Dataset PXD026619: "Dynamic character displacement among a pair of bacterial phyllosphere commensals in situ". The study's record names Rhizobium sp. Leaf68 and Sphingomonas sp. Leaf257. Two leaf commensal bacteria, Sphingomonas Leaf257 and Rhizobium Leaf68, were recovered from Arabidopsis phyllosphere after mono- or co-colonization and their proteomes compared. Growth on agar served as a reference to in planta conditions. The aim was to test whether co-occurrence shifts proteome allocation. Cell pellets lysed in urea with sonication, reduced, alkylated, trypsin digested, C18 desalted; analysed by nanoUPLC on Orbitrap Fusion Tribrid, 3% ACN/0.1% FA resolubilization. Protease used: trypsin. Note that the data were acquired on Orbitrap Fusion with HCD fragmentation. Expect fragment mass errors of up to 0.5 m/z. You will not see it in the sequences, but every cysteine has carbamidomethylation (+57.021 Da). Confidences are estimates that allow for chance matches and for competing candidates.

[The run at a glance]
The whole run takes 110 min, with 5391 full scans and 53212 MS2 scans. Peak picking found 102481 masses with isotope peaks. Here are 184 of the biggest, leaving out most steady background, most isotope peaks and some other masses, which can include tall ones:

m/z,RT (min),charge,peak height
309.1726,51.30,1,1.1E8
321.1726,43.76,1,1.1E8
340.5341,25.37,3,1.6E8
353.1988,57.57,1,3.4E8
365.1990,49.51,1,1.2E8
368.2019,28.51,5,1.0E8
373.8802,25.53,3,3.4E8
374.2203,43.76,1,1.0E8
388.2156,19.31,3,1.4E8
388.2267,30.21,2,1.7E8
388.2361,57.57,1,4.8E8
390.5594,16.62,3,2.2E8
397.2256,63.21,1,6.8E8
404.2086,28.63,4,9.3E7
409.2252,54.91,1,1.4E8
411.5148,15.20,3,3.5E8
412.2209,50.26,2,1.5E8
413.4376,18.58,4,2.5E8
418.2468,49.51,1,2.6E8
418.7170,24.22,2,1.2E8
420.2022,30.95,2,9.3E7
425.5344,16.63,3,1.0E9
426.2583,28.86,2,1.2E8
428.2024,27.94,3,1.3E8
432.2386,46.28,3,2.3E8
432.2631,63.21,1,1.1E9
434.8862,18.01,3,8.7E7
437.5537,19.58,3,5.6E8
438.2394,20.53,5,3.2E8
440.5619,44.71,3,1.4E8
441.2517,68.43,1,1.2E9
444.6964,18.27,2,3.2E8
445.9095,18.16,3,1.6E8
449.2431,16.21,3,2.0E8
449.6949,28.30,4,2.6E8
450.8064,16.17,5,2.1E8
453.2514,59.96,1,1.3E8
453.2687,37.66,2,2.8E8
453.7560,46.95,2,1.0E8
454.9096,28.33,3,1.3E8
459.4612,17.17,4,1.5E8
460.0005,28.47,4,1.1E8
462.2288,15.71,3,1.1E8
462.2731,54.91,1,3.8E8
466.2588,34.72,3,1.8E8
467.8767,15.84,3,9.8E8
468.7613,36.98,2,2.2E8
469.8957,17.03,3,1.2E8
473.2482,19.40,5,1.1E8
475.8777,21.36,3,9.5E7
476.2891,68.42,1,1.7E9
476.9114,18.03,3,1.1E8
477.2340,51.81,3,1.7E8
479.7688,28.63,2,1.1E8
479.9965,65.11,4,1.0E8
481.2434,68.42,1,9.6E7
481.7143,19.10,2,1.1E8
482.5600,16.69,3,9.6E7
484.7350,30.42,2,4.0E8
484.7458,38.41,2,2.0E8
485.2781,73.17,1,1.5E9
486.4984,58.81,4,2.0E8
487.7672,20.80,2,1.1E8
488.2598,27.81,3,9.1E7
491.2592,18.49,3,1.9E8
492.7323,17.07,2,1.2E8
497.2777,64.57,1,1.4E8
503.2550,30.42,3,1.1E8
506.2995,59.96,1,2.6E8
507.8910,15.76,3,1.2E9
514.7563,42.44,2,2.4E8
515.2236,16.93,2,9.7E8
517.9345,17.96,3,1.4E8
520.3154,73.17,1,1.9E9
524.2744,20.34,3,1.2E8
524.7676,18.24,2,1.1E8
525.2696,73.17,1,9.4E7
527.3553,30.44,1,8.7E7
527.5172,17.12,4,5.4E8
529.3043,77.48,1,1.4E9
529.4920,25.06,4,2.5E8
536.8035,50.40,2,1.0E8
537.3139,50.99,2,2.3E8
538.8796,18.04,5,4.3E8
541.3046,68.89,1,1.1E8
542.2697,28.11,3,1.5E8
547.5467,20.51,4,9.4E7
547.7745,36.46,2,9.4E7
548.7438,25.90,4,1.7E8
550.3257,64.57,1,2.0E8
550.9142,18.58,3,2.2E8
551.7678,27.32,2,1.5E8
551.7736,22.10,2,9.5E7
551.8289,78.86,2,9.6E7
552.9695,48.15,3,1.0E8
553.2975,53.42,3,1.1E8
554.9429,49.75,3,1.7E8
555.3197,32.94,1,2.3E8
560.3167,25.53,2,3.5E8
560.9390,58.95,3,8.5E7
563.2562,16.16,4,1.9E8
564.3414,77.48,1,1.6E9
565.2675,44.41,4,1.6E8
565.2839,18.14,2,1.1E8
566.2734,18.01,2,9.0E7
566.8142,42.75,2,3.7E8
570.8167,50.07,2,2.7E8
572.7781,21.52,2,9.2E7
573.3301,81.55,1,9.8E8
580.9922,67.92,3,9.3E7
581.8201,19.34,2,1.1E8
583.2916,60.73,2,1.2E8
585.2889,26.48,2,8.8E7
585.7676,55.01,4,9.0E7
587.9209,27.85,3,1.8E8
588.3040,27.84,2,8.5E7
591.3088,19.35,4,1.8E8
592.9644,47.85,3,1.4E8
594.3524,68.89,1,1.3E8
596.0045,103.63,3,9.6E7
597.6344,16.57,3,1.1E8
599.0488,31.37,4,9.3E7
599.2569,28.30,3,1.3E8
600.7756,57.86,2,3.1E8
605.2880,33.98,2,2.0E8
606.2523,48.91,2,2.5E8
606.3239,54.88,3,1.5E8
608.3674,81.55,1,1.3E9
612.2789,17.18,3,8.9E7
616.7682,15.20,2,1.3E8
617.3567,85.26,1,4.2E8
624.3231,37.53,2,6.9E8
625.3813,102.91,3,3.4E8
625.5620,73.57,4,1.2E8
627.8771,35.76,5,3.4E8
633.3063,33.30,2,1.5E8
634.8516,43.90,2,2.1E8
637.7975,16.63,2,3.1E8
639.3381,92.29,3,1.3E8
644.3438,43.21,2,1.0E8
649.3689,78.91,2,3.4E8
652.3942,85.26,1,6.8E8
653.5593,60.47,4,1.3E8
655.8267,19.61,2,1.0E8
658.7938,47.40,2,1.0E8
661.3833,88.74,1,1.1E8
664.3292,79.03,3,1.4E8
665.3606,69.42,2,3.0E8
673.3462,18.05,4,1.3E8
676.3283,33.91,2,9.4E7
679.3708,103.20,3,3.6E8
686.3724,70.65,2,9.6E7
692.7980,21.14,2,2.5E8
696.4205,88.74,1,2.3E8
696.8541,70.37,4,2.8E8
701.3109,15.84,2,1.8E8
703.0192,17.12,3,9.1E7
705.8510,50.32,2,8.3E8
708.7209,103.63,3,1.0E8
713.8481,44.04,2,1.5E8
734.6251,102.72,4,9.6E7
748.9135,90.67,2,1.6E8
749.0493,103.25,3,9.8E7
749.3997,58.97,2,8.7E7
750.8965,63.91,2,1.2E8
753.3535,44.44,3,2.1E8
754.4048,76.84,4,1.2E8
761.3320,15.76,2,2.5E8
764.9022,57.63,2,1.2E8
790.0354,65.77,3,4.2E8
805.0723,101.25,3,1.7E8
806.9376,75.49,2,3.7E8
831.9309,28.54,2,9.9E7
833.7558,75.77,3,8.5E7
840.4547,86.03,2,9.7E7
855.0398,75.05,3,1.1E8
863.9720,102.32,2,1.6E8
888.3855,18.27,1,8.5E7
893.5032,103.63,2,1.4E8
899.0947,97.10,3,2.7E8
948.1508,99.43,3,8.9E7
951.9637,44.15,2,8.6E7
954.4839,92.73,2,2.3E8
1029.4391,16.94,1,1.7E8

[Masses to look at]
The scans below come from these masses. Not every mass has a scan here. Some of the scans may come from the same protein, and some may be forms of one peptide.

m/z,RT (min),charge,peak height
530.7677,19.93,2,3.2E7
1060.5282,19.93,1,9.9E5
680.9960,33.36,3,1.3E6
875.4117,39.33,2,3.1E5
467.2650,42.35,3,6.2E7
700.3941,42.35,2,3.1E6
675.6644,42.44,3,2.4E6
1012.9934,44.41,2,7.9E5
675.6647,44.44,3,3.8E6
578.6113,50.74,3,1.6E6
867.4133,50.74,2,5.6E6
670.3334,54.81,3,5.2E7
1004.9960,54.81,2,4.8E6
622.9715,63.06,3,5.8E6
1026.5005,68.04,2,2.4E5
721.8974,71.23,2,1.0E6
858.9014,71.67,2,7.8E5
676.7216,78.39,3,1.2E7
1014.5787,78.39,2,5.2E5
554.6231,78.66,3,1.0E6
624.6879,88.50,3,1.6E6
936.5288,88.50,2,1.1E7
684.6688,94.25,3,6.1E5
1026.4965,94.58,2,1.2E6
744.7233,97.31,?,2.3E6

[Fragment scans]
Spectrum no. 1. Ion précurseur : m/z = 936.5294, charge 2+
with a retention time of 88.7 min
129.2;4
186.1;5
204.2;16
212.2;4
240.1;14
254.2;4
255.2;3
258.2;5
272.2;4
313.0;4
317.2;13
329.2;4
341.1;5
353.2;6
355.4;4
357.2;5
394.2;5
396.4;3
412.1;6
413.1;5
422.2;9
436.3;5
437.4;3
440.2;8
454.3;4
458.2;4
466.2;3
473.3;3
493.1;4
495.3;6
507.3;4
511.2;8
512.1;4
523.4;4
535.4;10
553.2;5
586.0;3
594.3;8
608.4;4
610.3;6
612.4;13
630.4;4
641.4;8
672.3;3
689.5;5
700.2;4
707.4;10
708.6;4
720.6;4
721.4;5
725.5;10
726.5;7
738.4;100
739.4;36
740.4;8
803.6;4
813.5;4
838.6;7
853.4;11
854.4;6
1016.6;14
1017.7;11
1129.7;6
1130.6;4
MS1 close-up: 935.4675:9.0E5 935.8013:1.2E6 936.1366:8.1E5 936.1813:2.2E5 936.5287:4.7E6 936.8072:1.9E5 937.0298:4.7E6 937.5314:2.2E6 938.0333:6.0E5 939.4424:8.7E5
Likeliest peptide: GTVVTATILYDPPAGVIGK (confidence 99%)
Fragment ions: 204.2 is y2 +GK | 317.2 is y3 +I | 473.3 is y5 +GV | 641.4 is y7 +PA | 738.4 is y8 +P | 853.4 is y9 +D | 1016.6 is y10 +Y | 1129.7 is y11 +L | 258.2 is b3 +GTV | 357.2 is b4 +V | 458.2 is b5 +T | 630.4 is b7 +AT | 129.2 is y1-H2O | 186.1 is y2-H2O | 721.4 is y8-NH3 | 240.1 is b3-H2O | 440.2 is b5-H2O | 511.2 is b6-H2O | 612.4 is b7-H2O | 725.5 is b8-H2O | 329.2 is a4 | 739.4 is y8 isotope | 854.4 is y9 isotope | 1017.7 is y10 isotope | 1130.6 is y11 isotope

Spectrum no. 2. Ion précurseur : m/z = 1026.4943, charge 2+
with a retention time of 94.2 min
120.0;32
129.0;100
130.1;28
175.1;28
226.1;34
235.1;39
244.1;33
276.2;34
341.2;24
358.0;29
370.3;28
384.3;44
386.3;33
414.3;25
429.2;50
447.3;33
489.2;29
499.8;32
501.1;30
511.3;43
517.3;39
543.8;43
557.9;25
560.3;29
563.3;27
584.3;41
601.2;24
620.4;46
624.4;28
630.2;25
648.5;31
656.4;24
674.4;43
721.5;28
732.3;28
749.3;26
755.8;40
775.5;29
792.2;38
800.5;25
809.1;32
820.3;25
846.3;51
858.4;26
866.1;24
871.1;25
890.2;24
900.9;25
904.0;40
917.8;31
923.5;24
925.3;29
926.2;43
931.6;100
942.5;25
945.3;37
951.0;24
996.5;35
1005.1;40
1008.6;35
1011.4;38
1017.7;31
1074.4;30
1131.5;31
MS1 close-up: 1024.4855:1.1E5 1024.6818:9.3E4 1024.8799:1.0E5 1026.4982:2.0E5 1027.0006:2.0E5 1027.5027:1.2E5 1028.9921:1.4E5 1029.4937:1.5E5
Likeliest peptide: none found

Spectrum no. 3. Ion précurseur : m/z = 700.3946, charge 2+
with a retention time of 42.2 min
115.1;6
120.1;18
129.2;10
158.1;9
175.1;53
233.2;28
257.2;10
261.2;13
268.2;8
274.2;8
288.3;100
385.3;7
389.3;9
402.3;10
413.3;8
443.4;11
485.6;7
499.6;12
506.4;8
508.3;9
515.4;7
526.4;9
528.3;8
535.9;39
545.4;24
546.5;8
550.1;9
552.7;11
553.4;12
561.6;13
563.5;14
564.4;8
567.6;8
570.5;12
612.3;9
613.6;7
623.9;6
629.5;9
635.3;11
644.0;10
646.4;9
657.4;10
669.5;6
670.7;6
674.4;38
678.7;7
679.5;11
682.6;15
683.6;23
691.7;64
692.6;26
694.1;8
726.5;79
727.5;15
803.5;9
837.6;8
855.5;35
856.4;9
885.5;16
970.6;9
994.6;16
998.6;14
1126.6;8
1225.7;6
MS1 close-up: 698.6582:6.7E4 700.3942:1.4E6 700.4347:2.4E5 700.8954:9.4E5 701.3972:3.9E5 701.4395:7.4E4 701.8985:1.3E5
Likeliest peptide: LFQREPNIQVR (confidence 99%)
Fragment ions: 175.1 is y1 +R | 274.2 is y2 +V | 402.3 is y3 +Q | 515.4 is y4 +I | 629.5 is y5 +N | 726.5 is y6 +P | 855.5 is y7 +E | 506.4 is y8++ +R | 570.5 is y9++ +Q | 644.0 is y10++ +F | 261.2 is b2 +LF | 389.3 is b3 +Q | 545.4 is b4 +R | 674.4 is b5 +E | 885.5 is b7 +PN | 443.4 is b7++ | 998.6 is b8 +I | 1126.6 is b9 +Q | 1225.7 is b10 +V | 158.1 is y1-NH3 | 257.2 is y2-NH3 | 385.3 is y3-NH3 | 837.6 is y7-H2O | 994.6 is y8-NH3 | 528.3 is b4-NH3 | 657.4 is b5-NH3 | 233.2 is a2 | 646.4 is a5 | 691.7 is precursor-H2O++ | 120.1 is imm F | 546.5 is b4 isotope | 727.5 is y6 isotope | 856.4 is y7 isotope

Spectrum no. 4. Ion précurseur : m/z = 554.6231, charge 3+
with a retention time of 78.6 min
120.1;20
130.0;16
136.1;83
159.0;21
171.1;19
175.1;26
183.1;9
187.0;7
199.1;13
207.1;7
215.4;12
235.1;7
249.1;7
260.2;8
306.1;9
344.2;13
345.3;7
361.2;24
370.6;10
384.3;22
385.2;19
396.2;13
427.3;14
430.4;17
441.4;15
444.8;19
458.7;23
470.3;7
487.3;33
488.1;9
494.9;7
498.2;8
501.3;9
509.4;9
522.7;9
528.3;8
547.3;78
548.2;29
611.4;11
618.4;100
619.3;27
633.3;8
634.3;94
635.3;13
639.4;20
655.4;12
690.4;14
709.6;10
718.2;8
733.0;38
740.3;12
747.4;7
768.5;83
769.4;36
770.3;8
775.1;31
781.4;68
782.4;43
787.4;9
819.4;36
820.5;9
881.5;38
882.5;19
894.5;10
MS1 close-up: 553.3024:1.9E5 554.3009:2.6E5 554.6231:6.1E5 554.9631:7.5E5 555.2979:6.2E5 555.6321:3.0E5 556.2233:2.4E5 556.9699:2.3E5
Likeliest peptide: INRPSAELYAWWR (confidence 99%)
Fragment ions: 175.1 is y1 +R | 361.2 is y2 +W | 547.3 is y3 +W | 618.4 is y4 +A | 781.4 is y5 +Y | 894.5 is y6 +L | 718.2 is y11++ | 775.1 is y12++ +N | 384.3 is b3 +INR | 639.4 is b6 +PSA | 768.5 is b7 +E | 881.5 is b8 +L | 441.4 is b8++ | 522.7 is b9++ +Y | 344.2 is y2-NH3 | 136.1 is imm Y | 159.0 is imm W | 548.2 is y3 isotope | 619.3 is y4 isotope | 769.4 is b7 isotope | 782.4 is y5 isotope | 882.5 is b8 isotope

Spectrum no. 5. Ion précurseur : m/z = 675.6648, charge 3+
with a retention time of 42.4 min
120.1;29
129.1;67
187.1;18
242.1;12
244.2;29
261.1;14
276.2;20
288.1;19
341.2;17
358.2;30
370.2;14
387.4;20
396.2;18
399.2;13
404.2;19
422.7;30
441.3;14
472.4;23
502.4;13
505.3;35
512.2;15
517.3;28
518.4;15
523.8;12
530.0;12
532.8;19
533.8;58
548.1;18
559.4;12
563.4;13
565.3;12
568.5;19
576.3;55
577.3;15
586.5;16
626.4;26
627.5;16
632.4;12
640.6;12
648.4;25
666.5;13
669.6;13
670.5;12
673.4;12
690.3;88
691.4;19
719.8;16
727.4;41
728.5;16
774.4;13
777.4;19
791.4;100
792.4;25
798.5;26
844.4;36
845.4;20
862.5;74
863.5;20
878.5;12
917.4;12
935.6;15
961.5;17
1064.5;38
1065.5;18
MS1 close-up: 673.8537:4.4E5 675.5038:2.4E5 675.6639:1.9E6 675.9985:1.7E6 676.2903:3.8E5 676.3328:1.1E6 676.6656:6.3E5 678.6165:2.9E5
Likeliest peptide: FKQLMETGEVATNAM(ox)NPK (confidence 99%)
Fragment ions: 244.2 is y2 +PK | 358.2 is y3 +N | 505.3 is y4 +M(ox) | 576.3 is y5 +A | 690.3 is y6 +N | 791.4 is y7 +T | 862.5 is y8 +A | 961.5 is y9 +V | 276.2 is b2 +FK | 404.2 is b3 +Q | 517.3 is b4 +L | 648.4 is b5 +M | 777.4 is b6 +E | 878.5 is b7 +T | 935.6 is b8 +G | 1064.5 is b9 +E | 532.8 is b9++ | 129.1 is y1-H2O | 341.2 is y3-NH3 | 774.4 is y7-NH3 | 844.4 is y8-H2O | 523.8 is b9-H2O++ | 120.1 is imm F | 577.3 is y5 isotope | 691.4 is y6 isotope | 792.4 is y7 isotope | 863.5 is y8 isotope | 1065.5 is b9 isotope

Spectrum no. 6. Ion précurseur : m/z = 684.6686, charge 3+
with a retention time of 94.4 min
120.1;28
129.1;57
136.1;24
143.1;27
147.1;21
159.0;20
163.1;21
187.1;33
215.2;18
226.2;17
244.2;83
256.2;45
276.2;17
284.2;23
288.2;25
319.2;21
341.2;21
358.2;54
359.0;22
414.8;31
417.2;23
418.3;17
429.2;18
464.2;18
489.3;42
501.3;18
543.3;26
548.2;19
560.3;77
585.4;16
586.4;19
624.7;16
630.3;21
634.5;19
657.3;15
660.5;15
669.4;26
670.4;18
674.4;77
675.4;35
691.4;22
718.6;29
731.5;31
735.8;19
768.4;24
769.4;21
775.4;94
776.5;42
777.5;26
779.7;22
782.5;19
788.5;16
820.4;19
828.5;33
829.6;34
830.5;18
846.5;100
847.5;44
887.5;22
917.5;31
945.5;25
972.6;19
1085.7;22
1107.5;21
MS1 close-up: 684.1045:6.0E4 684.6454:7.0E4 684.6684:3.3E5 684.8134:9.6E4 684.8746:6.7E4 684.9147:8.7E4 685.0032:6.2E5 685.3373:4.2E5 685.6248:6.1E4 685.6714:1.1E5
Likeliest peptide: (carb)-FKQLMETGEVATNAMNPK (confidence 35%); alternatively another sequence or form (confidence 65%)
Fragment ions: 147.1 is y1 +K | 244.2 is y2 +P | 358.2 is y3 +N | 489.3 is y4 +M | 674.4 is y6 +NA | 775.4 is y7 +T | 846.5 is y8 +A | 945.5 is y9 +V | 319.2 is b2 +(carb)-FK | 691.4 is b5 +QLM | 820.4 is b6 +E | 1107.5 is b9 +TGE | 782.5 is b14++ | 129.1 is y1-H2O | 226.2 is y2-H2O | 341.2 is y3-NH3 | 828.5 is y8-H2O | 429.2 is b3-H2O | 630.3 is b11-H2O++ | 163.1 is a1 | 543.3 is y5-NH3 or b4-NH3 | 560.3 is y5 or b4 | 120.1 is imm F | 675.4 is y6 isotope | 776.5 is y7 isotope | 847.5 is y8 isotope

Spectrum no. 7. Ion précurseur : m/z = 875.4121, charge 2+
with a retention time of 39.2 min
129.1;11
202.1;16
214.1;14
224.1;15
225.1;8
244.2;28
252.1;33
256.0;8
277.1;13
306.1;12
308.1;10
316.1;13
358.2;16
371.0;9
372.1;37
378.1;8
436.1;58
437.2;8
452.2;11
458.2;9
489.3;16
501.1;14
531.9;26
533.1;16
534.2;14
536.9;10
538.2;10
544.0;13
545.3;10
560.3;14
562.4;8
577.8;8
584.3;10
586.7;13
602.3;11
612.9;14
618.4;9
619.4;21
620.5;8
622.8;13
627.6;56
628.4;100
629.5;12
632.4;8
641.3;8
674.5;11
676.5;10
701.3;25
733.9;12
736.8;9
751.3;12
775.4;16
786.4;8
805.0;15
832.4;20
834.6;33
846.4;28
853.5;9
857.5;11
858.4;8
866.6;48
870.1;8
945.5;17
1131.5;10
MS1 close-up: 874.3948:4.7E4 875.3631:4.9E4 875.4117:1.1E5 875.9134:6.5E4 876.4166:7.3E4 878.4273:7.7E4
Likeliest peptide: QLM(ox)ETGEVATNAMNPK (confidence 99%)
Fragment ions: 244.2 is y2 +PK | 358.2 is y3 +N | 489.3 is y4 +M | 560.3 is y5 +A | 674.5 is y6 +N | 775.4 is y7 +T | 846.4 is y8 +A | 945.5 is y9 +V | 1131.5 is y11 +GE | 619.4 is b5 | 129.1 is y1-H2O | 224.1 is b2-H2O | 372.1 is b3-NH3 | 501.1 is b4-NH3 | 602.3 is b5-NH3 | 214.1 is a2 | 866.6 is precursor-H2O++ | 620.5 is b5 isotope

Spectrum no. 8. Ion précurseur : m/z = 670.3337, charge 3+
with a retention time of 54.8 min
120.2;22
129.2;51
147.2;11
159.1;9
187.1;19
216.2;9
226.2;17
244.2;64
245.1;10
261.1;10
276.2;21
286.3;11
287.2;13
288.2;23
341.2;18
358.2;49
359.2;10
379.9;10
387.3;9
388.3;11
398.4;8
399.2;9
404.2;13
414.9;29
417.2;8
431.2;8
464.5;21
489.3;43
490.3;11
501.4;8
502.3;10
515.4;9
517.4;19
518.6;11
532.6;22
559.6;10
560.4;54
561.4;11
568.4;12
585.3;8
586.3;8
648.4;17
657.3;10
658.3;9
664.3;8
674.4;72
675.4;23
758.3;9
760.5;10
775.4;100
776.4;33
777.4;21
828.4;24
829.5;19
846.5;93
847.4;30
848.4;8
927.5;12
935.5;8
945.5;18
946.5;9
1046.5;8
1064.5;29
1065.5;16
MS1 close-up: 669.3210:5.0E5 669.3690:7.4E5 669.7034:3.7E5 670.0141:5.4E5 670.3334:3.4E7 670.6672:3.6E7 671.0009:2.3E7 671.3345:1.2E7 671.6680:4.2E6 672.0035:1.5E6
Against scan 5, this peptide measures about 15.99 Da lighter. The peaks in common include scan 5's b2, b3, b4, b5, b8, b9, y2 and y3. Moved by the same mass: that scan's y4 to 489.3, y5 to 560.4, y6 to 674.4, y7 to 775.4, y8 to 846.5.
Likeliest peptide: FKQLMETGEVATNAMNPK (confidence 99%)
Fragment ions: 147.2 is y1 +K | 244.2 is y2 +P | 358.2 is y3 +N | 489.3 is y4 +M | 560.4 is y5 +A | 674.4 is y6 +N | 775.4 is y7 +T | 388.3 is y7++ | 846.5 is y8 +A | 945.5 is y9 +V | 276.2 is b2 +FK | 404.2 is b3 +Q | 517.4 is b4 +L | 648.4 is b5 +M | 935.5 is b8 +ETG | 1064.5 is b9 +E | 129.2 is y1-H2O | 226.2 is y2-H2O | 341.2 is y3-NH3 | 657.3 is y6-NH3 | 828.4 is y8-H2O | 927.5 is y9-H2O | 387.3 is b3-NH3 | 664.3 is precursor-H2O+++ | 120.2 is imm F | 359.2 is y3 isotope | 490.3 is y4 isotope | 561.4 is y5 isotope | 675.4 is y6 isotope | 776.4 is y7 isotope | 847.4 is y8 isotope | 946.5 is y9 isotope | 1065.5 is b9 isotope

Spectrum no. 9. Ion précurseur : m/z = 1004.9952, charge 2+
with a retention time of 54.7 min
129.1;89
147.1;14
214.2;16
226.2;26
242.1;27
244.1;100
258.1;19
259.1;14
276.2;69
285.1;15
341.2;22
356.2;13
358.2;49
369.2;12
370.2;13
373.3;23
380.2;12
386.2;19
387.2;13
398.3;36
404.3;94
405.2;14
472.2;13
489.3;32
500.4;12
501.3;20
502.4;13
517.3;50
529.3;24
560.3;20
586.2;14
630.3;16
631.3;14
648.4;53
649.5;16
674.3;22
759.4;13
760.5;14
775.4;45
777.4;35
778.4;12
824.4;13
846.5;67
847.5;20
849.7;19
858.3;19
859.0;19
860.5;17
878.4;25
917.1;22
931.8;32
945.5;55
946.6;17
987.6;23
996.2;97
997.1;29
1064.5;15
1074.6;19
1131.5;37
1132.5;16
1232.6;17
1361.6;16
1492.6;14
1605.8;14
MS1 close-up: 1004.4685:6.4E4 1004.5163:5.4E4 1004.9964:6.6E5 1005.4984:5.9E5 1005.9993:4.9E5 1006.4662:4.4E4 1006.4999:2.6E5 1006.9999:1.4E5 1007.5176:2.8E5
The same neutral mass as scan 8, in a different charge state and at about the same time. Shared peaks include that scan's y2, y3, y4, y5, y6, y7, y8 and y9.
Likeliest peptide: FKQLMETGEVATNAMNPK (confidence 99%)
Fragment ions: 147.1 is y1 +K | 244.1 is y2 +P | 358.2 is y3 +N | 489.3 is y4 +M | 560.3 is y5 +A | 674.3 is y6 +N | 775.4 is y7 +T | 846.5 is y8 +A | 945.5 is y9 +V | 1074.6 is y10 +E | 1131.5 is y11 +G | 1232.6 is y12 +T | 1361.6 is y13 +E | 1492.6 is y14 +M | 1605.8 is y15 +L | 931.8 is y17++ +KQ | 276.2 is b2 +FK | 404.3 is b3 +Q | 517.3 is b4 +L | 648.4 is b5 +M | 777.4 is b6 +E | 878.4 is b7 +T | 1064.5 is b9 +GE | 129.1 is y1-H2O | 226.2 is y2-H2O | 341.2 is y3-NH3 | 472.2 is y4-NH3 | 258.1 is b2-H2O | 386.2 is b3-H2O | 500.4 is b4-NH3 | 630.3 is b5-H2O | 759.4 is b6-H2O | 760.5 is b6-NH3 | 860.5 is b7-H2O | 996.2 is precursor-H2O++ | 405.2 is b3 isotope | 649.5 is b5 isotope | 778.4 is b6 isotope | 847.5 is y8 isotope | 946.6 is y9 isotope | 1132.5 is y11 isotope

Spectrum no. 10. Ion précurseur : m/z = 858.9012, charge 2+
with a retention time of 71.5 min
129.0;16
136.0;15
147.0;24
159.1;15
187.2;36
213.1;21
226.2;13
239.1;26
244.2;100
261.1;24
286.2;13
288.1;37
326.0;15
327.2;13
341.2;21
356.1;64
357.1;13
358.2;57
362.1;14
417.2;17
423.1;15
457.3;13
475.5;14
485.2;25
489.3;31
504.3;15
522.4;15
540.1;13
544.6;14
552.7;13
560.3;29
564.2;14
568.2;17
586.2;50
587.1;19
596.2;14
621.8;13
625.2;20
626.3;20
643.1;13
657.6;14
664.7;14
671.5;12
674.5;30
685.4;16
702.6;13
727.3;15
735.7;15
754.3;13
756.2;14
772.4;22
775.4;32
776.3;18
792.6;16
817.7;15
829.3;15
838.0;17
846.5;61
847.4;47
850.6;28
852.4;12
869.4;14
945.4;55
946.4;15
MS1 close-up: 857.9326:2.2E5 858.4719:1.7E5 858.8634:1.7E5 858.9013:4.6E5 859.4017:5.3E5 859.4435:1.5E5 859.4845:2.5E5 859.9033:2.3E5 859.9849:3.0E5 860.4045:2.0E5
Compared with scan 7, the neutral mass is about 33.02 Da lighter. The peaks in common include that scan's y2, y3, y4, y5, y6, y7, y8 and y9. Moved by the same mass: that scan's b5 to 586.2.
Likeliest peptide: (pyro)-QLMETGEVATNAMNPK (confidence 99%)
Fragment ions: 147.0 is y1 +K | 244.2 is y2 +P | 358.2 is y3 +N | 489.3 is y4 +M | 560.3 is y5 +A | 674.5 is y6 +N | 775.4 is y7 +T | 846.5 is y8 +A | 945.4 is y9 +V | 356.1 is b3 +(pyro)-QLM | 485.2 is b4 +E | 586.2 is b5 +T | 643.1 is b6 +G | 772.4 is b7 +E | 226.2 is y2-H2O | 341.2 is y3-NH3 | 568.2 is b5-H2O | 625.2 is b6-H2O | 626.3 is b6-NH3 | 754.3 is b7-H2O | 357.1 is b3 isotope | 587.1 is b5 isotope | 776.3 is y7 isotope | 946.4 is y9 isotope

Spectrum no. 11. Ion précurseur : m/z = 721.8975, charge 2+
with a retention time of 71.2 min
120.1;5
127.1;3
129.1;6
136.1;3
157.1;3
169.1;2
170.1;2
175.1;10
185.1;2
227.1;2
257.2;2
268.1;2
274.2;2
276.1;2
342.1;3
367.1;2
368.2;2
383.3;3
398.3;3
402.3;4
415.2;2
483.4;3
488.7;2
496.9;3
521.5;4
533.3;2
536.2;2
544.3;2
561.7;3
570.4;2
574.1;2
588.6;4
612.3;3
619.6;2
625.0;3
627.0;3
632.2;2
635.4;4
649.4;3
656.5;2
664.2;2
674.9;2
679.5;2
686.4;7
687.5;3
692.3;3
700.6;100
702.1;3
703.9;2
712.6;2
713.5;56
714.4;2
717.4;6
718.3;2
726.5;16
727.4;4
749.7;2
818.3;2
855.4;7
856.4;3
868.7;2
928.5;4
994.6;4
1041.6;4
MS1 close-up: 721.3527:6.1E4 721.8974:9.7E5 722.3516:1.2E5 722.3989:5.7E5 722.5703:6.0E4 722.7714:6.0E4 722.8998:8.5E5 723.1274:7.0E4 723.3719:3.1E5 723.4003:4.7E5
Compared with scan 3, the neutral mass is about 43.01 Da heavier. Recurring here: that scan's y1, y2, y3, y6 and y7. Shifted by that mass: that scan's b5 to 717.4, b7 to 928.5, b8 to 1041.6.
Likeliest peptide: (carb)-LFQREPNIQVR (confidence 85%); alternatively another sequence or form (confidence 15%)
Fragment ions: 175.1 is y1 +R | 274.2 is y2 +V | 402.3 is y3 +Q | 726.5 is y6 +PNI | 855.4 is y7 +E | 717.4 is b5 | 928.5 is b7 +PN | 1041.6 is b8 +I | 257.2 is y2-NH3 | 612.3 is y5-NH3 | 994.6 is y8-NH3 | 415.2 is b3-NH3 | 570.4 is b4-H2O | 129.1 is a1 | 276.1 is a2 | 120.1 is imm F | 718.3 is b5 isotope | 727.4 is y6 isotope | 856.4 is y7 isotope

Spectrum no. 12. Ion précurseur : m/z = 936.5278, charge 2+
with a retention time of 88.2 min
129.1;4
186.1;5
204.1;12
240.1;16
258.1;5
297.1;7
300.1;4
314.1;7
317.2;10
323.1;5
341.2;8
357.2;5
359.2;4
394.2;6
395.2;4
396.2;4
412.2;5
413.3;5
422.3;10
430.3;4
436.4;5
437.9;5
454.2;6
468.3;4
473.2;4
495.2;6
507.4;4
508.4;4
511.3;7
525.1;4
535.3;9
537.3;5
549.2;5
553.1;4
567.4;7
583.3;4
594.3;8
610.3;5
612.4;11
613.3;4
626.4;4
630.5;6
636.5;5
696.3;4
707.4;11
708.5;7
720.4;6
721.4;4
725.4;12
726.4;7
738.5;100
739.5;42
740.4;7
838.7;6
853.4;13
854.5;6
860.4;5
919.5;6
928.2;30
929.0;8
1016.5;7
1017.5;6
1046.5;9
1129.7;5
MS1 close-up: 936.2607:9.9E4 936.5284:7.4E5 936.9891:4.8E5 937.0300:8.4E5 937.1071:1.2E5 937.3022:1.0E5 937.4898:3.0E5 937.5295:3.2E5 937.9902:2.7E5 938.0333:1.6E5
Same precursor as scan 1 and at about the same time. The peaks in common include that scan's b4, y2, y3, y5, y8, y9, y10 and y11.
Likeliest peptide: GTVVTATILYDPPAGVIGK (confidence 99%)
Fragment ions: 204.1 is y2 +GK | 317.2 is y3 +I | 473.2 is y5 +GV | 738.5 is y8 +PPA | 853.4 is y9 +D | 1016.5 is y10 +Y | 1129.7 is y11 +L | 258.1 is b3 +GTV | 357.2 is b4 +V | 129.1 is y1-H2O | 186.1 is y2-H2O | 300.1 is y3-NH3 | 720.4 is y8-H2O | 240.1 is b3-H2O | 511.3 is b6-H2O | 612.4 is b7-H2O | 725.4 is b8-H2O | 430.3 is a5 | 613.3 is b7-H2O isotope | 739.5 is y8 isotope | 854.5 is y9 isotope

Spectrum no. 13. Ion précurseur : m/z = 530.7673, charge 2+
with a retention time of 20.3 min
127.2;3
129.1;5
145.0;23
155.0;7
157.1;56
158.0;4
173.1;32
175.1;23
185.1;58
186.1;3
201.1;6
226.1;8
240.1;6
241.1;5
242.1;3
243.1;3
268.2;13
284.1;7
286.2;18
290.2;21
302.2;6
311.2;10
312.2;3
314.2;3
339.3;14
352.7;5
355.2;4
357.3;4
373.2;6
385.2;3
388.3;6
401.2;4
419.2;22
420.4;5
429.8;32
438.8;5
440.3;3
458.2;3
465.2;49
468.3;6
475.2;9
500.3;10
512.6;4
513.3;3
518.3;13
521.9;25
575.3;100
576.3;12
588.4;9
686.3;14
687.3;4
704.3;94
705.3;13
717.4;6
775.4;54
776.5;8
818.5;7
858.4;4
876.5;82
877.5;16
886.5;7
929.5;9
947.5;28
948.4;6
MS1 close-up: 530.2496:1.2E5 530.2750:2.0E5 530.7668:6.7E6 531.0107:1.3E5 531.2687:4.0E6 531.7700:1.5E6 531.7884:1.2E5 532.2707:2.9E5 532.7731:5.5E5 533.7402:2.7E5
Likeliest peptide: IATAEGVEDR (confidence 99%)
Fragment ions: 175.1 is y1 +R | 290.2 is y2 +D | 419.2 is y3 +E | 518.3 is y4 +V | 575.3 is y5 +G | 704.3 is y6 +E | 352.7 is y6++ | 775.4 is y7 +A | 388.3 is y7++ | 876.5 is y8 +T | 438.8 is y8++ | 947.5 is y9 +A | 185.1 is b2 +IA | 286.2 is b3 +T | 357.3 is b4 +A | 886.5 is b9 | 401.2 is y3-H2O | 500.3 is y4-H2O | 686.3 is y6-H2O | 429.8 is y8-H2O++ | 929.5 is y9-H2O | 465.2 is y9-H2O++ | 268.2 is b3-H2O | 339.3 is b4-H2O | 468.3 is b5-H2O | 157.1 is a2 | 521.9 is precursor-H2O++ | 576.3 is y5 isotope | 705.3 is y6 isotope | 776.5 is y7 isotope | 877.5 is y8 isotope | 948.4 is y9 isotope

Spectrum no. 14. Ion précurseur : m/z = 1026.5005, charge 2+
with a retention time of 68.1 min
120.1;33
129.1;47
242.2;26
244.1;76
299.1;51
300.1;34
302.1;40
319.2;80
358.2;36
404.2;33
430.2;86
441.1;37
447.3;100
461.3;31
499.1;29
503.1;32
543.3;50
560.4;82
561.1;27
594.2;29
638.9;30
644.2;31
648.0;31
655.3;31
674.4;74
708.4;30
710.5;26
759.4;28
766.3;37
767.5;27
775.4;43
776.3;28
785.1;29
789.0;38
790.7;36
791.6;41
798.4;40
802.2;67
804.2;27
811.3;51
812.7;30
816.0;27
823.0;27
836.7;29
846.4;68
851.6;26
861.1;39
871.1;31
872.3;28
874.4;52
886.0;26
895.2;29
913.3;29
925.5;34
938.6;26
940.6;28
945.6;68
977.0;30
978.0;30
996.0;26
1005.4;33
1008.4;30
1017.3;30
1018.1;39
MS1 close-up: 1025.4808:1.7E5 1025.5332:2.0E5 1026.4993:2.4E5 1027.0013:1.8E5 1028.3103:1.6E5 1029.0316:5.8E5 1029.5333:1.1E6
Relative to scan 8, the neutral mass is about 43.01 Da heavier. The peaks in common include scan 8's y2, y3, y6, y7, y8 and y9. Shifted by that mass: scan 8's b2 to 319.2, b3 to 447.3.
Likeliest peptide: (carb)-FKQLMETGEVATNAMNPK (confidence 75%); alternatively another sequence or form (confidence 25%)
Fragment ions: 244.1 is y2 +PK | 358.2 is y3 +N | 674.4 is y6 +NAM | 775.4 is y7 +T | 846.4 is y8 +A | 945.6 is y9 +V | 319.2 is b2 +(carb)-FK | 447.3 is b3 +Q | 430.2 is b3-NH3 | 543.3 is b4-NH3 or y5-NH3 | 560.4 is y5 or b4 | 1017.3 is precursor-H2O++ | 120.1 is imm F | 776.3 is y7 isotope

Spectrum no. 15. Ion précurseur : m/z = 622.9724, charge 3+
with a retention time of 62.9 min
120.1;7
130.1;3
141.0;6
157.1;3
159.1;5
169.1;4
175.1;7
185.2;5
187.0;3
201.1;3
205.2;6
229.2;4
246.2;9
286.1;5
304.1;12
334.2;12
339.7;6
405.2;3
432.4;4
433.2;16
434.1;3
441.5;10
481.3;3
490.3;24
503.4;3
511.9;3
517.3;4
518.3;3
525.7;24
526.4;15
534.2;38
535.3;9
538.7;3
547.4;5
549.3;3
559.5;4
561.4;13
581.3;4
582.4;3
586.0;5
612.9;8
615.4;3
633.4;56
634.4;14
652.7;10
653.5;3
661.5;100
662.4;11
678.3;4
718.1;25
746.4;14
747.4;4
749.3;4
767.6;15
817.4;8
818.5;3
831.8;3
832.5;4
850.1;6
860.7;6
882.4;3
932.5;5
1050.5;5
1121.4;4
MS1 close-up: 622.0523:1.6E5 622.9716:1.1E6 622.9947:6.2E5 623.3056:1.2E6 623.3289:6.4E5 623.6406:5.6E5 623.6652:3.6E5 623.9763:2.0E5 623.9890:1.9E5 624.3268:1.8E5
Likeliest peptide: APGGSHVE(me)WDAIVTEER (confidence 70%); alternatively another sequence or form (confidence 30%)
Fragment ions: 175.1 is y1 +R | 304.1 is y2 +E | 433.2 is y3 +E | 534.2 is y4 +T | 633.4 is y5 +V | 746.4 is y6 +I | 817.4 is y7 +A | 932.5 is y8 +D | 850.1 is y15++ | 169.1 is b2 +AP | 1050.5 is b10 | 525.7 is b10++ | 561.4 is b11++ +A | 718.1 is b14++ +IVT | 157.1 is y1-H2O | 286.1 is y2-H2O | 615.4 is y5-H2O | 141.0 is a2 | 159.1 is imm W | 434.1 is y3 isotope | 535.3 is y4 isotope | 634.4 is y5 isotope | 747.4 is y6 isotope | 818.5 is y7 isotope

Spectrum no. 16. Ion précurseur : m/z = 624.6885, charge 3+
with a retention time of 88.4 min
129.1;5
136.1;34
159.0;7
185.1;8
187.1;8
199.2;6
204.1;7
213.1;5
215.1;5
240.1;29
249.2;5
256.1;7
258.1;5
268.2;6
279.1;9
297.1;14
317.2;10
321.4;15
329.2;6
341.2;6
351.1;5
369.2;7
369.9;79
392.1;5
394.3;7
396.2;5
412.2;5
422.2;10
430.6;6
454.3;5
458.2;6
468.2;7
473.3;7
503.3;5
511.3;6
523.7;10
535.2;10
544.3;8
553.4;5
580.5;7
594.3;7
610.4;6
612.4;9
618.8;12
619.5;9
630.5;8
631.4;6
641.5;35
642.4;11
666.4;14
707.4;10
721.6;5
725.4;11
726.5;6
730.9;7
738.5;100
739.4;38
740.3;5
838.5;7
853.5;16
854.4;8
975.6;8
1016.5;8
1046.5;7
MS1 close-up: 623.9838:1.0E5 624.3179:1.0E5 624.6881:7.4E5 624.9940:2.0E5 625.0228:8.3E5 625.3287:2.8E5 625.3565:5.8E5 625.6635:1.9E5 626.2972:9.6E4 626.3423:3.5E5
Same neutral mass as scan 1, at another charge and at about the same time. The peaks in common include that scan's b5, y2, y3, y5, y7, y8, y9 and y10.
Likeliest peptide: GTVVTATILYDPPAGVIGK (confidence 99%)
Fragment ions: 204.1 is y2 +GK | 317.2 is y3 +I | 473.3 is y5 +GV | 544.3 is y6 +A | 641.5 is y7 +P | 321.4 is y7++ | 738.5 is y8 +P | 369.9 is y8++ | 853.5 is y9 +D | 1016.5 is y10 +Y | 159.0 is b2 +GT | 258.1 is b3 +V | 458.2 is b5 +VT | 129.1 is y1-H2O | 240.1 is b3-H2O | 511.3 is b6-H2O | 612.4 is b7-H2O | 725.4 is b8-H2O | 838.5 is b9-H2O | 329.2 is a4 | 618.8 is precursor-H2O+++ | 136.1 is imm Y | 642.4 is y7 isotope | 726.5 is b8-H2O isotope | 739.4 is y8 isotope | 854.4 is y9 isotope

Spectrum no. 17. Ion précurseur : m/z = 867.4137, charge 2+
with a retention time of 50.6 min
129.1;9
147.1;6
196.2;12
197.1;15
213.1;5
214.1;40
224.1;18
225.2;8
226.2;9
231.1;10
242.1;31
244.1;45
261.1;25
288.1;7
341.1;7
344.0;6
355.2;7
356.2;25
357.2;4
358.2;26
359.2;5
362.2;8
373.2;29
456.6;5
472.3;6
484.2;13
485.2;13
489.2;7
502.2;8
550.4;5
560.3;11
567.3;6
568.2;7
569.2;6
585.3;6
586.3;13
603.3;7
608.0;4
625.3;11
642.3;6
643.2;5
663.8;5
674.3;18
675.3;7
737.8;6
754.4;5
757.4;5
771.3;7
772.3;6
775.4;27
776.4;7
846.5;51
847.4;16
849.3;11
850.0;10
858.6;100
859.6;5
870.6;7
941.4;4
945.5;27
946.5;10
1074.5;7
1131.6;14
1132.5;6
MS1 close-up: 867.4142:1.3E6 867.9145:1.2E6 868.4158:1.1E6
Compared with scan 7, this peptide measures about 16.00 Da lighter. Shared peaks include that scan's y3, y4, y5, y6, y7, y8, y9 and y11. Shifted by that mass: that scan's b5 to 603.3.
Likeliest peptide: QLMETGEVATNAMNPK (confidence 99%)
Fragment ions: 147.1 is y1 +K | 244.1 is y2 +P | 358.2 is y3 +N | 489.2 is y4 +M | 560.3 is y5 +A | 674.3 is y6 +N | 775.4 is y7 +T | 846.5 is y8 +A | 945.5 is y9 +V | 1074.5 is y10 +E | 1131.6 is y11 +G | 242.1 is b2 +QL | 373.2 is b3 +M | 502.2 is b4 +E | 603.3 is b5 +T | 129.1 is y1-H2O | 226.2 is y2-H2O | 341.1 is y3-NH3 | 472.3 is y4-NH3 | 757.4 is y7-H2O | 224.1 is b2-H2O | 355.2 is b3-H2O | 356.2 is b3-NH3 | 484.2 is b4-H2O | 585.3 is b5-H2O | 586.3 is b5-NH3 | 642.3 is b6-H2O | 771.3 is b7-H2O | 941.4 is b9-H2O | 214.1 is a2 | 858.6 is precursor-H2O++ | 357.2 is b3-NH3 isotope | 359.2 is y3 isotope | 675.3 is y6 isotope | 776.4 is y7 isotope | 847.4 is y8 isotope | 946.5 is y9 isotope | 1132.5 is y11 isotope

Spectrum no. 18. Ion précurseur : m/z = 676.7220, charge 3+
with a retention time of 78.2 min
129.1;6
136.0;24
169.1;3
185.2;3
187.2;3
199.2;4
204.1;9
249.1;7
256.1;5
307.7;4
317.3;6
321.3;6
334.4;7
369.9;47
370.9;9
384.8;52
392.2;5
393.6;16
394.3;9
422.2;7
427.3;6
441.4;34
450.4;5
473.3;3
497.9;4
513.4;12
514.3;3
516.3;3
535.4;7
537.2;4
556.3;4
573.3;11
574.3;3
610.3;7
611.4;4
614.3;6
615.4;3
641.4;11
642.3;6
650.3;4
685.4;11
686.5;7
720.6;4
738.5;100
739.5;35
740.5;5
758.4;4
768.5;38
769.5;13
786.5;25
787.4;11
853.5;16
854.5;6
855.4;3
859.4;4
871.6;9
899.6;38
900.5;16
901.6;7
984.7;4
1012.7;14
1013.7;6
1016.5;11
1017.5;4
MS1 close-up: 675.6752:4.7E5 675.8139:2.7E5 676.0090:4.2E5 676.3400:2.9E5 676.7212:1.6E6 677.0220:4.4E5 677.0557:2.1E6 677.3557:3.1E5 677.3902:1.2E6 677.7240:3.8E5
Compared with scan 1, the neutral mass is about 156.10 Da heavier. Recurring here: scan 1's y2, y3, y5, y7, y8, y9 and y10. Shifted by that mass: that scan's b4 to 513.4 (b5 here), b5 to 614.3 (b6 here), b7 to 786.5 (b8 here).
Likeliest peptide: RGTVVTATILYDPPAGVIGK (confidence 99%)
Fragment ions: 204.1 is y2 +GK | 317.3 is y3 +I | 473.3 is y5 +GV | 641.4 is y7 +PA | 321.3 is y7++ | 738.5 is y8 +P | 369.9 is y8++ | 853.5 is y9 +D | 427.3 is y9++ | 1016.5 is y10 +Y | 513.4 is b5 | 614.3 is b6 +T | 307.7 is b6++ | 685.4 is b7 +A | 786.5 is b8 +T | 393.6 is b8++ | 899.6 is b9 +I | 1012.7 is b10 +L | 720.6 is y8-H2O | 768.5 is b8-H2O | 871.6 is a9 | 136.0 is imm Y | 514.3 is b5 isotope | 615.4 is b6 isotope | 642.3 is y7 isotope | 686.5 is b7 isotope | 739.5 is y8 isotope | 787.4 is b8 isotope | 854.5 is y9 isotope | 900.5 is b9 isotope | 1013.7 is b10 isotope | 1017.5 is y10 isotope

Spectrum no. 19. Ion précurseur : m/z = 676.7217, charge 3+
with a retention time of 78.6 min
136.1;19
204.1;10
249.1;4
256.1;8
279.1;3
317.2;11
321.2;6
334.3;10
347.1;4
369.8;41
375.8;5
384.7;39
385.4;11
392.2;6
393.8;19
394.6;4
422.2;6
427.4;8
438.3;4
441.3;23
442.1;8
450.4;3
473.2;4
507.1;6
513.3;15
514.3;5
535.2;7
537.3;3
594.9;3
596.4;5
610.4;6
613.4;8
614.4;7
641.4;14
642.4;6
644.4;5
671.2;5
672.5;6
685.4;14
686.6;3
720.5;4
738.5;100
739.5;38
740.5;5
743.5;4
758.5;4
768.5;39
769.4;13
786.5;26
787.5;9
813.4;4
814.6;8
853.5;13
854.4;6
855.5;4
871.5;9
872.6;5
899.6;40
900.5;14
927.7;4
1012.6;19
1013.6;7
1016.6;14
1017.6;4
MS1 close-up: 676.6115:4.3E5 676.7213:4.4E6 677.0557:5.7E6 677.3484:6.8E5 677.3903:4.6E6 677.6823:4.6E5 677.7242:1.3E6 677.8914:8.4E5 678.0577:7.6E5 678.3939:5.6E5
The same precursor as scan 18 and at about the same time. The peaks in common include scan 18's y3, y7, y7++, y8, y8++, y9, y9++ and y10.
Likeliest peptide: RGTVVTATILYDPPAGVIGK (confidence 99%)
Fragment ions: 204.1 is y2 +GK | 317.2 is y3 +I | 641.4 is y7 | 321.2 is y7++ | 738.5 is y8 +P | 369.8 is y8++ | 853.5 is y9 +D | 427.4 is y9++ | 1016.6 is y10 +Y | 672.5 is y13++ +TIL | 513.3 is b5 | 786.5 is b8 +TAT | 393.8 is b8++ | 899.6 is b9 +I | 450.4 is b9++ | 1012.6 is b10 +L | 720.5 is y8-H2O | 596.4 is b6-H2O | 768.5 is b8-H2O | 871.5 is a9 | 685.4 is b7 or b13-H2O++ | 136.1 is imm Y | 514.3 is b5 isotope | 642.4 is y7 isotope | 739.5 is y8 isotope | 787.5 is b8 isotope | 854.4 is y9 isotope | 900.5 is b9 isotope | 1013.6 is b10 isotope | 1017.6 is y10 isotope

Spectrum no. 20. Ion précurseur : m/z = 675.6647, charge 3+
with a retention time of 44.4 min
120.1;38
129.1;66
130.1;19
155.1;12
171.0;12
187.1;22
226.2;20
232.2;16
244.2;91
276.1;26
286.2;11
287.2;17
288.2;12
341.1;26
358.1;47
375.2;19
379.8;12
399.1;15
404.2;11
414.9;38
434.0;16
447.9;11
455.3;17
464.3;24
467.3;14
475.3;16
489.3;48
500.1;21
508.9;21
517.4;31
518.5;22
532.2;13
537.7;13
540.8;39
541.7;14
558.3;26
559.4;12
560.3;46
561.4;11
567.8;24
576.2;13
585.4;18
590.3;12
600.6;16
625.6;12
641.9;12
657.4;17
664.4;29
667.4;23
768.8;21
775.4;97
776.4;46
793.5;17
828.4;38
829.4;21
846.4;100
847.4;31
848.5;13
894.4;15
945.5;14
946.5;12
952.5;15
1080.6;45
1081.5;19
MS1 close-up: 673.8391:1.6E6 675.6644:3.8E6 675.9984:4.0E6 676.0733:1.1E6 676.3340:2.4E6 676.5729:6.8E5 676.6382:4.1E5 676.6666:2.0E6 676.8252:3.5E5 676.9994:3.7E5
The same precursor as scan 5, but 2 min later. A modification may sit on another residue here, which would move the fragments between the two sites. The peaks in common include that scan's b2, b3, b4, y2 and y3.
Likeliest peptide: FKQLM(ox)ETGEVATNAMNPK (confidence 99%)
Fragment ions: 244.2 is y2 +PK | 358.1 is y3 +N | 489.3 is y4 +M | 560.3 is y5 +A | 775.4 is y7 +TN | 846.4 is y8 +A | 945.5 is y9 +V | 537.7 is y10++ +E | 276.1 is b2 +FK | 404.2 is b3 +Q | 517.4 is b4 +L | 664.4 is b5 +M(ox) | 793.5 is b6 +E | 894.4 is b7 +T | 447.9 is b7++ | 1080.6 is b9 +GE | 540.8 is b9++ | 590.3 is b10++ +V | 768.8 is b14++ | 129.1 is y1-H2O | 226.2 is y2-H2O | 657.4 is y6-NH3 | 828.4 is y8-H2O | 667.4 is b12-H2O++ | 120.1 is imm F | 561.4 is y5 isotope | 776.4 is y7 isotope | 847.4 is y8 isotope | 1081.5 is b9 isotope

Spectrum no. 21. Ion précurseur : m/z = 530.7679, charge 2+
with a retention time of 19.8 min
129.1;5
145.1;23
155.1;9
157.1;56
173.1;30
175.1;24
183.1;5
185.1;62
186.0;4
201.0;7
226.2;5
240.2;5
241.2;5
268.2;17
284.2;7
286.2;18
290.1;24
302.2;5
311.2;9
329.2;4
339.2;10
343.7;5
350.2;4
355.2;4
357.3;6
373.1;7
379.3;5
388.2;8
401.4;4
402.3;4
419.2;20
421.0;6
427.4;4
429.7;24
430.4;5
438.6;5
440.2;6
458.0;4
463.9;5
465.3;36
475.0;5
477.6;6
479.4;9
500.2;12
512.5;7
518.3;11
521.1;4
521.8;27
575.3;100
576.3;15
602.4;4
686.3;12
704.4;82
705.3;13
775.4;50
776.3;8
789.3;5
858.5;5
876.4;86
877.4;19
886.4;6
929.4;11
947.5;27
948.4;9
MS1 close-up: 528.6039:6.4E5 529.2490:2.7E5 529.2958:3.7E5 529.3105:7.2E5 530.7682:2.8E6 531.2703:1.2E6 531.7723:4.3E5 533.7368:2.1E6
Same precursor as scan 13 and at about the same time. The peaks in common include scan 13's y3, y4, y5, y6, y7, y7++, y8 and y9.
Likeliest peptide: IATAEGVEDR (confidence 99%)
Fragment ions: 175.1 is y1 +R | 290.1 is y2 +D | 419.2 is y3 +E | 518.3 is y4 +V | 575.3 is y5 +G | 704.4 is y6 +E | 775.4 is y7 +A | 388.2 is y7++ | 876.4 is y8 +T | 947.5 is y9 +A | 185.1 is b2 +IA | 286.2 is b3 +T | 357.3 is b4 +A | 886.4 is b9 | 500.2 is y4-H2O | 686.3 is y6-H2O | 429.7 is y8-H2O++ | 929.4 is y9-H2O | 465.3 is y9-H2O++ | 268.2 is b3-H2O | 339.2 is b4-H2O | 157.1 is a2 | 329.2 is a4 | 521.8 is precursor-H2O++ | 576.3 is y5 isotope | 705.3 is y6 isotope | 776.3 is y7 isotope | 877.4 is y8 isotope | 948.4 is y9 isotope

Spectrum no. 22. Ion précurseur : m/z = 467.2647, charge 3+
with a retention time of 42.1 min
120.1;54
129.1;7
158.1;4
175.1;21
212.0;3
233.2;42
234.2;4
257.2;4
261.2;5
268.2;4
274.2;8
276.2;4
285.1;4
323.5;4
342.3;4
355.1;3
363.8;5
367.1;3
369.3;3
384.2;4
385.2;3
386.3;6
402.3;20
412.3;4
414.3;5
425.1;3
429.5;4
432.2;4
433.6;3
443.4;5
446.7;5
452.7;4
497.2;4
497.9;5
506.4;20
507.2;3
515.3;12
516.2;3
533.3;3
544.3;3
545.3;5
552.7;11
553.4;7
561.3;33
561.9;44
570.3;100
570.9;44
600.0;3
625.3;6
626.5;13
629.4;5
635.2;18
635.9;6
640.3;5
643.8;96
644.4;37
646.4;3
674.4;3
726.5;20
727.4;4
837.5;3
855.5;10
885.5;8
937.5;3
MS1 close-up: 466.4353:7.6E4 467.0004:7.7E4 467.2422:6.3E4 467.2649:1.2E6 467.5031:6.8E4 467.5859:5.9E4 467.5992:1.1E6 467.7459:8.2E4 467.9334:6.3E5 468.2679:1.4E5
The same neutral mass as scan 3, at another charge and at about the same time. Recurring here: scan 3's y3, y4, y5, y6, y7, y8++, y9++ and y10++.
Likeliest peptide: LFQREPNIQVR (confidence 99%)
Fragment ions: 175.1 is y1 +R | 274.2 is y2 +V | 402.3 is y3 +Q | 515.3 is y4 +I | 629.4 is y5 +N | 726.5 is y6 +P | 363.8 is y6++ | 855.5 is y7 +E | 506.4 is y8++ +R | 570.3 is y9++ +Q | 643.8 is y10++ +F | 261.2 is b2 +LF | 545.3 is b4 +QR | 674.4 is b5 +E | 386.3 is b6++ +P | 885.5 is b7 +N | 443.4 is b7++ | 158.1 is y1-NH3 | 257.2 is y2-NH3 | 384.2 is y3-H2O | 837.5 is y7-H2O | 561.3 is y9-H2O++ | 233.2 is a2 | 635.2 is y10-H2O++ or y10-NH3++ | 120.1 is imm F | 516.2 is y4 isotope | 727.4 is y6 isotope

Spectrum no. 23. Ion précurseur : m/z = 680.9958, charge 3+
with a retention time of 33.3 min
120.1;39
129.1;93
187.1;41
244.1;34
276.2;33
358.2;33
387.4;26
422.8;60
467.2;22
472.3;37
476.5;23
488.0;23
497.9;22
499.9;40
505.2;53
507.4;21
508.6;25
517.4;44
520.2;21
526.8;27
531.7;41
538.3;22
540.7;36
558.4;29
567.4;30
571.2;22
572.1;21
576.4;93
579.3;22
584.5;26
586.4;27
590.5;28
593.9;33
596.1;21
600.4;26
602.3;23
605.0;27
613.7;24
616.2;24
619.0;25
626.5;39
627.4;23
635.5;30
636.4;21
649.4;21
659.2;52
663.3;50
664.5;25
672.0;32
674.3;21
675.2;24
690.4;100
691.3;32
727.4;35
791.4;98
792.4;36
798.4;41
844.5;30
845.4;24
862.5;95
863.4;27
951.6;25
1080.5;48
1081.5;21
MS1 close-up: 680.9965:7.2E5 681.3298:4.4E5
Compared with scan 5, the neutral mass is about 15.99 Da heavier. The peaks in common include that scan's b4, y2, y3, y4, y5, y6, y7 and y8. Moved by the same mass, divided by the ion's charge: that scan's b8 to 951.6, b9 to 1080.5, b9++ to 540.7.
Likeliest peptide: FKQLM(ox)ETGEVATNAM(ox)NPK (confidence 99%)
Fragment ions: 244.1 is y2 +PK | 358.2 is y3 +N | 505.2 is y4 +M(ox) | 576.4 is y5 +A | 690.4 is y6 +N | 791.4 is y7 +T | 862.5 is y8 +A | 276.2 is b2 +FK | 517.4 is b4 +QL | 951.6 is b8 | 476.5 is b8++ | 1080.5 is b9 +E | 540.7 is b9++ | 590.5 is b10++ +V | 129.1 is y1-H2O | 558.4 is y5-H2O | 675.2 is precursor-H2O+++ | 120.1 is imm F | 691.3 is y6 isotope | 792.4 is y7 isotope | 863.4 is y8 isotope | 1081.5 is b9 isotope

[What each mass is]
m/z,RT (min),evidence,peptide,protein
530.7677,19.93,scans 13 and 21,IATAEGVEDR,SRPBCC family protein (A0ABU5LLC8)
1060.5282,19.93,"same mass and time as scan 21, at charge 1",IATAEGVEDR,SRPBCC family protein (A0ABU5LLC8)
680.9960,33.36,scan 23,FKQLM(ox)ETGEVATNAM(ox)NPK,SRPBCC family protein (A0ABU5LLC8)
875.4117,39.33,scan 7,QLM(ox)ETGEVATNAMNPK,SRPBCC family protein (A0ABU5LLC8)
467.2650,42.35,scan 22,LFQREPNIQVR,SRPBCC family protein (A0ABU5LLC8)
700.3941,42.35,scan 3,LFQREPNIQVR,SRPBCC family protein (A0ABU5LLC8)
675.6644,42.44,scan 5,FKQLMETGEVATNAM(ox)NPK,SRPBCC family protein (A0ABU5LLC8)
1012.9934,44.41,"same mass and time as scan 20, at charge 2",FKQLM(ox)ETGEVATNAMNPK,SRPBCC family protein (A0ABU5LLC8)
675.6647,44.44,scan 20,FKQLM(ox)ETGEVATNAMNPK,SRPBCC family protein (A0ABU5LLC8)
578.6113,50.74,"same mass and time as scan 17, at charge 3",QLMETGEVATNAMNPK,SRPBCC family protein (A0ABU5LLC8)
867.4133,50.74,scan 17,QLMETGEVATNAMNPK,SRPBCC family protein (A0ABU5LLC8)
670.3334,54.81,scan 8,FKQLMETGEVATNAMNPK,SRPBCC family protein (A0ABU5LLC8)
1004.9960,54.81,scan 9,FKQLMETGEVATNAMNPK,SRPBCC family protein (A0ABU5LLC8)
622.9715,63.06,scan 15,APGGSHVE(me)WDAIVTEER (uncertain),"SRPBCC family protein (A0ABU5LLC8), if the peptide is right"
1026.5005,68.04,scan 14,(carb)-FKQLMETGEVATNAMNPK (uncertain),"SRPBCC family protein (A0ABU5LLC8), if the peptide is right"
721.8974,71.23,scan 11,(carb)-LFQREPNIQVR,SRPBCC family protein (A0ABU5LLC8)
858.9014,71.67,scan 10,(pyro)-QLMETGEVATNAMNPK,SRPBCC family protein (A0ABU5LLC8)
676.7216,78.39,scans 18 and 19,RGTVVTATILYDPPAGVIGK,SRPBCC family protein (A0ABU5LLC8)
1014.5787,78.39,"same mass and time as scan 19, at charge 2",RGTVVTATILYDPPAGVIGK,SRPBCC family protein (A0ABU5LLC8)
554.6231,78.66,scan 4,INRPSAELYAWWR,SRPBCC family protein (A0ABU5LLC8)
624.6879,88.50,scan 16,GTVVTATILYDPPAGVIGK,SRPBCC family protein (A0ABU5LLC8)
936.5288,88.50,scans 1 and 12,GTVVTATILYDPPAGVIGK,SRPBCC family protein (A0ABU5LLC8)
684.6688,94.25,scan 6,(carb)-FKQLMETGEVATNAMNPK (only a guess),"SRPBCC family protein (A0ABU5LLC8), if the peptide is right"
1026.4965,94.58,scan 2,unassigned,-
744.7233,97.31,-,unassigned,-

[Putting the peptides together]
- Scans 1, 3, 4, 5, 7, 8, 9, 10, 11, 12, 13, 16, 17, 18, 19, 20, 21, 22 and 23: 7 peptides of SRPBCC family protein (N4G62_01640, A0ABU5LLC8, Sphingomonas sanguinis). These scans cover residues 26-35, 46-58, 132-151, 156-166 and 172-189 of its 196 residues. Scans 6, 14 and 15 may belong here too.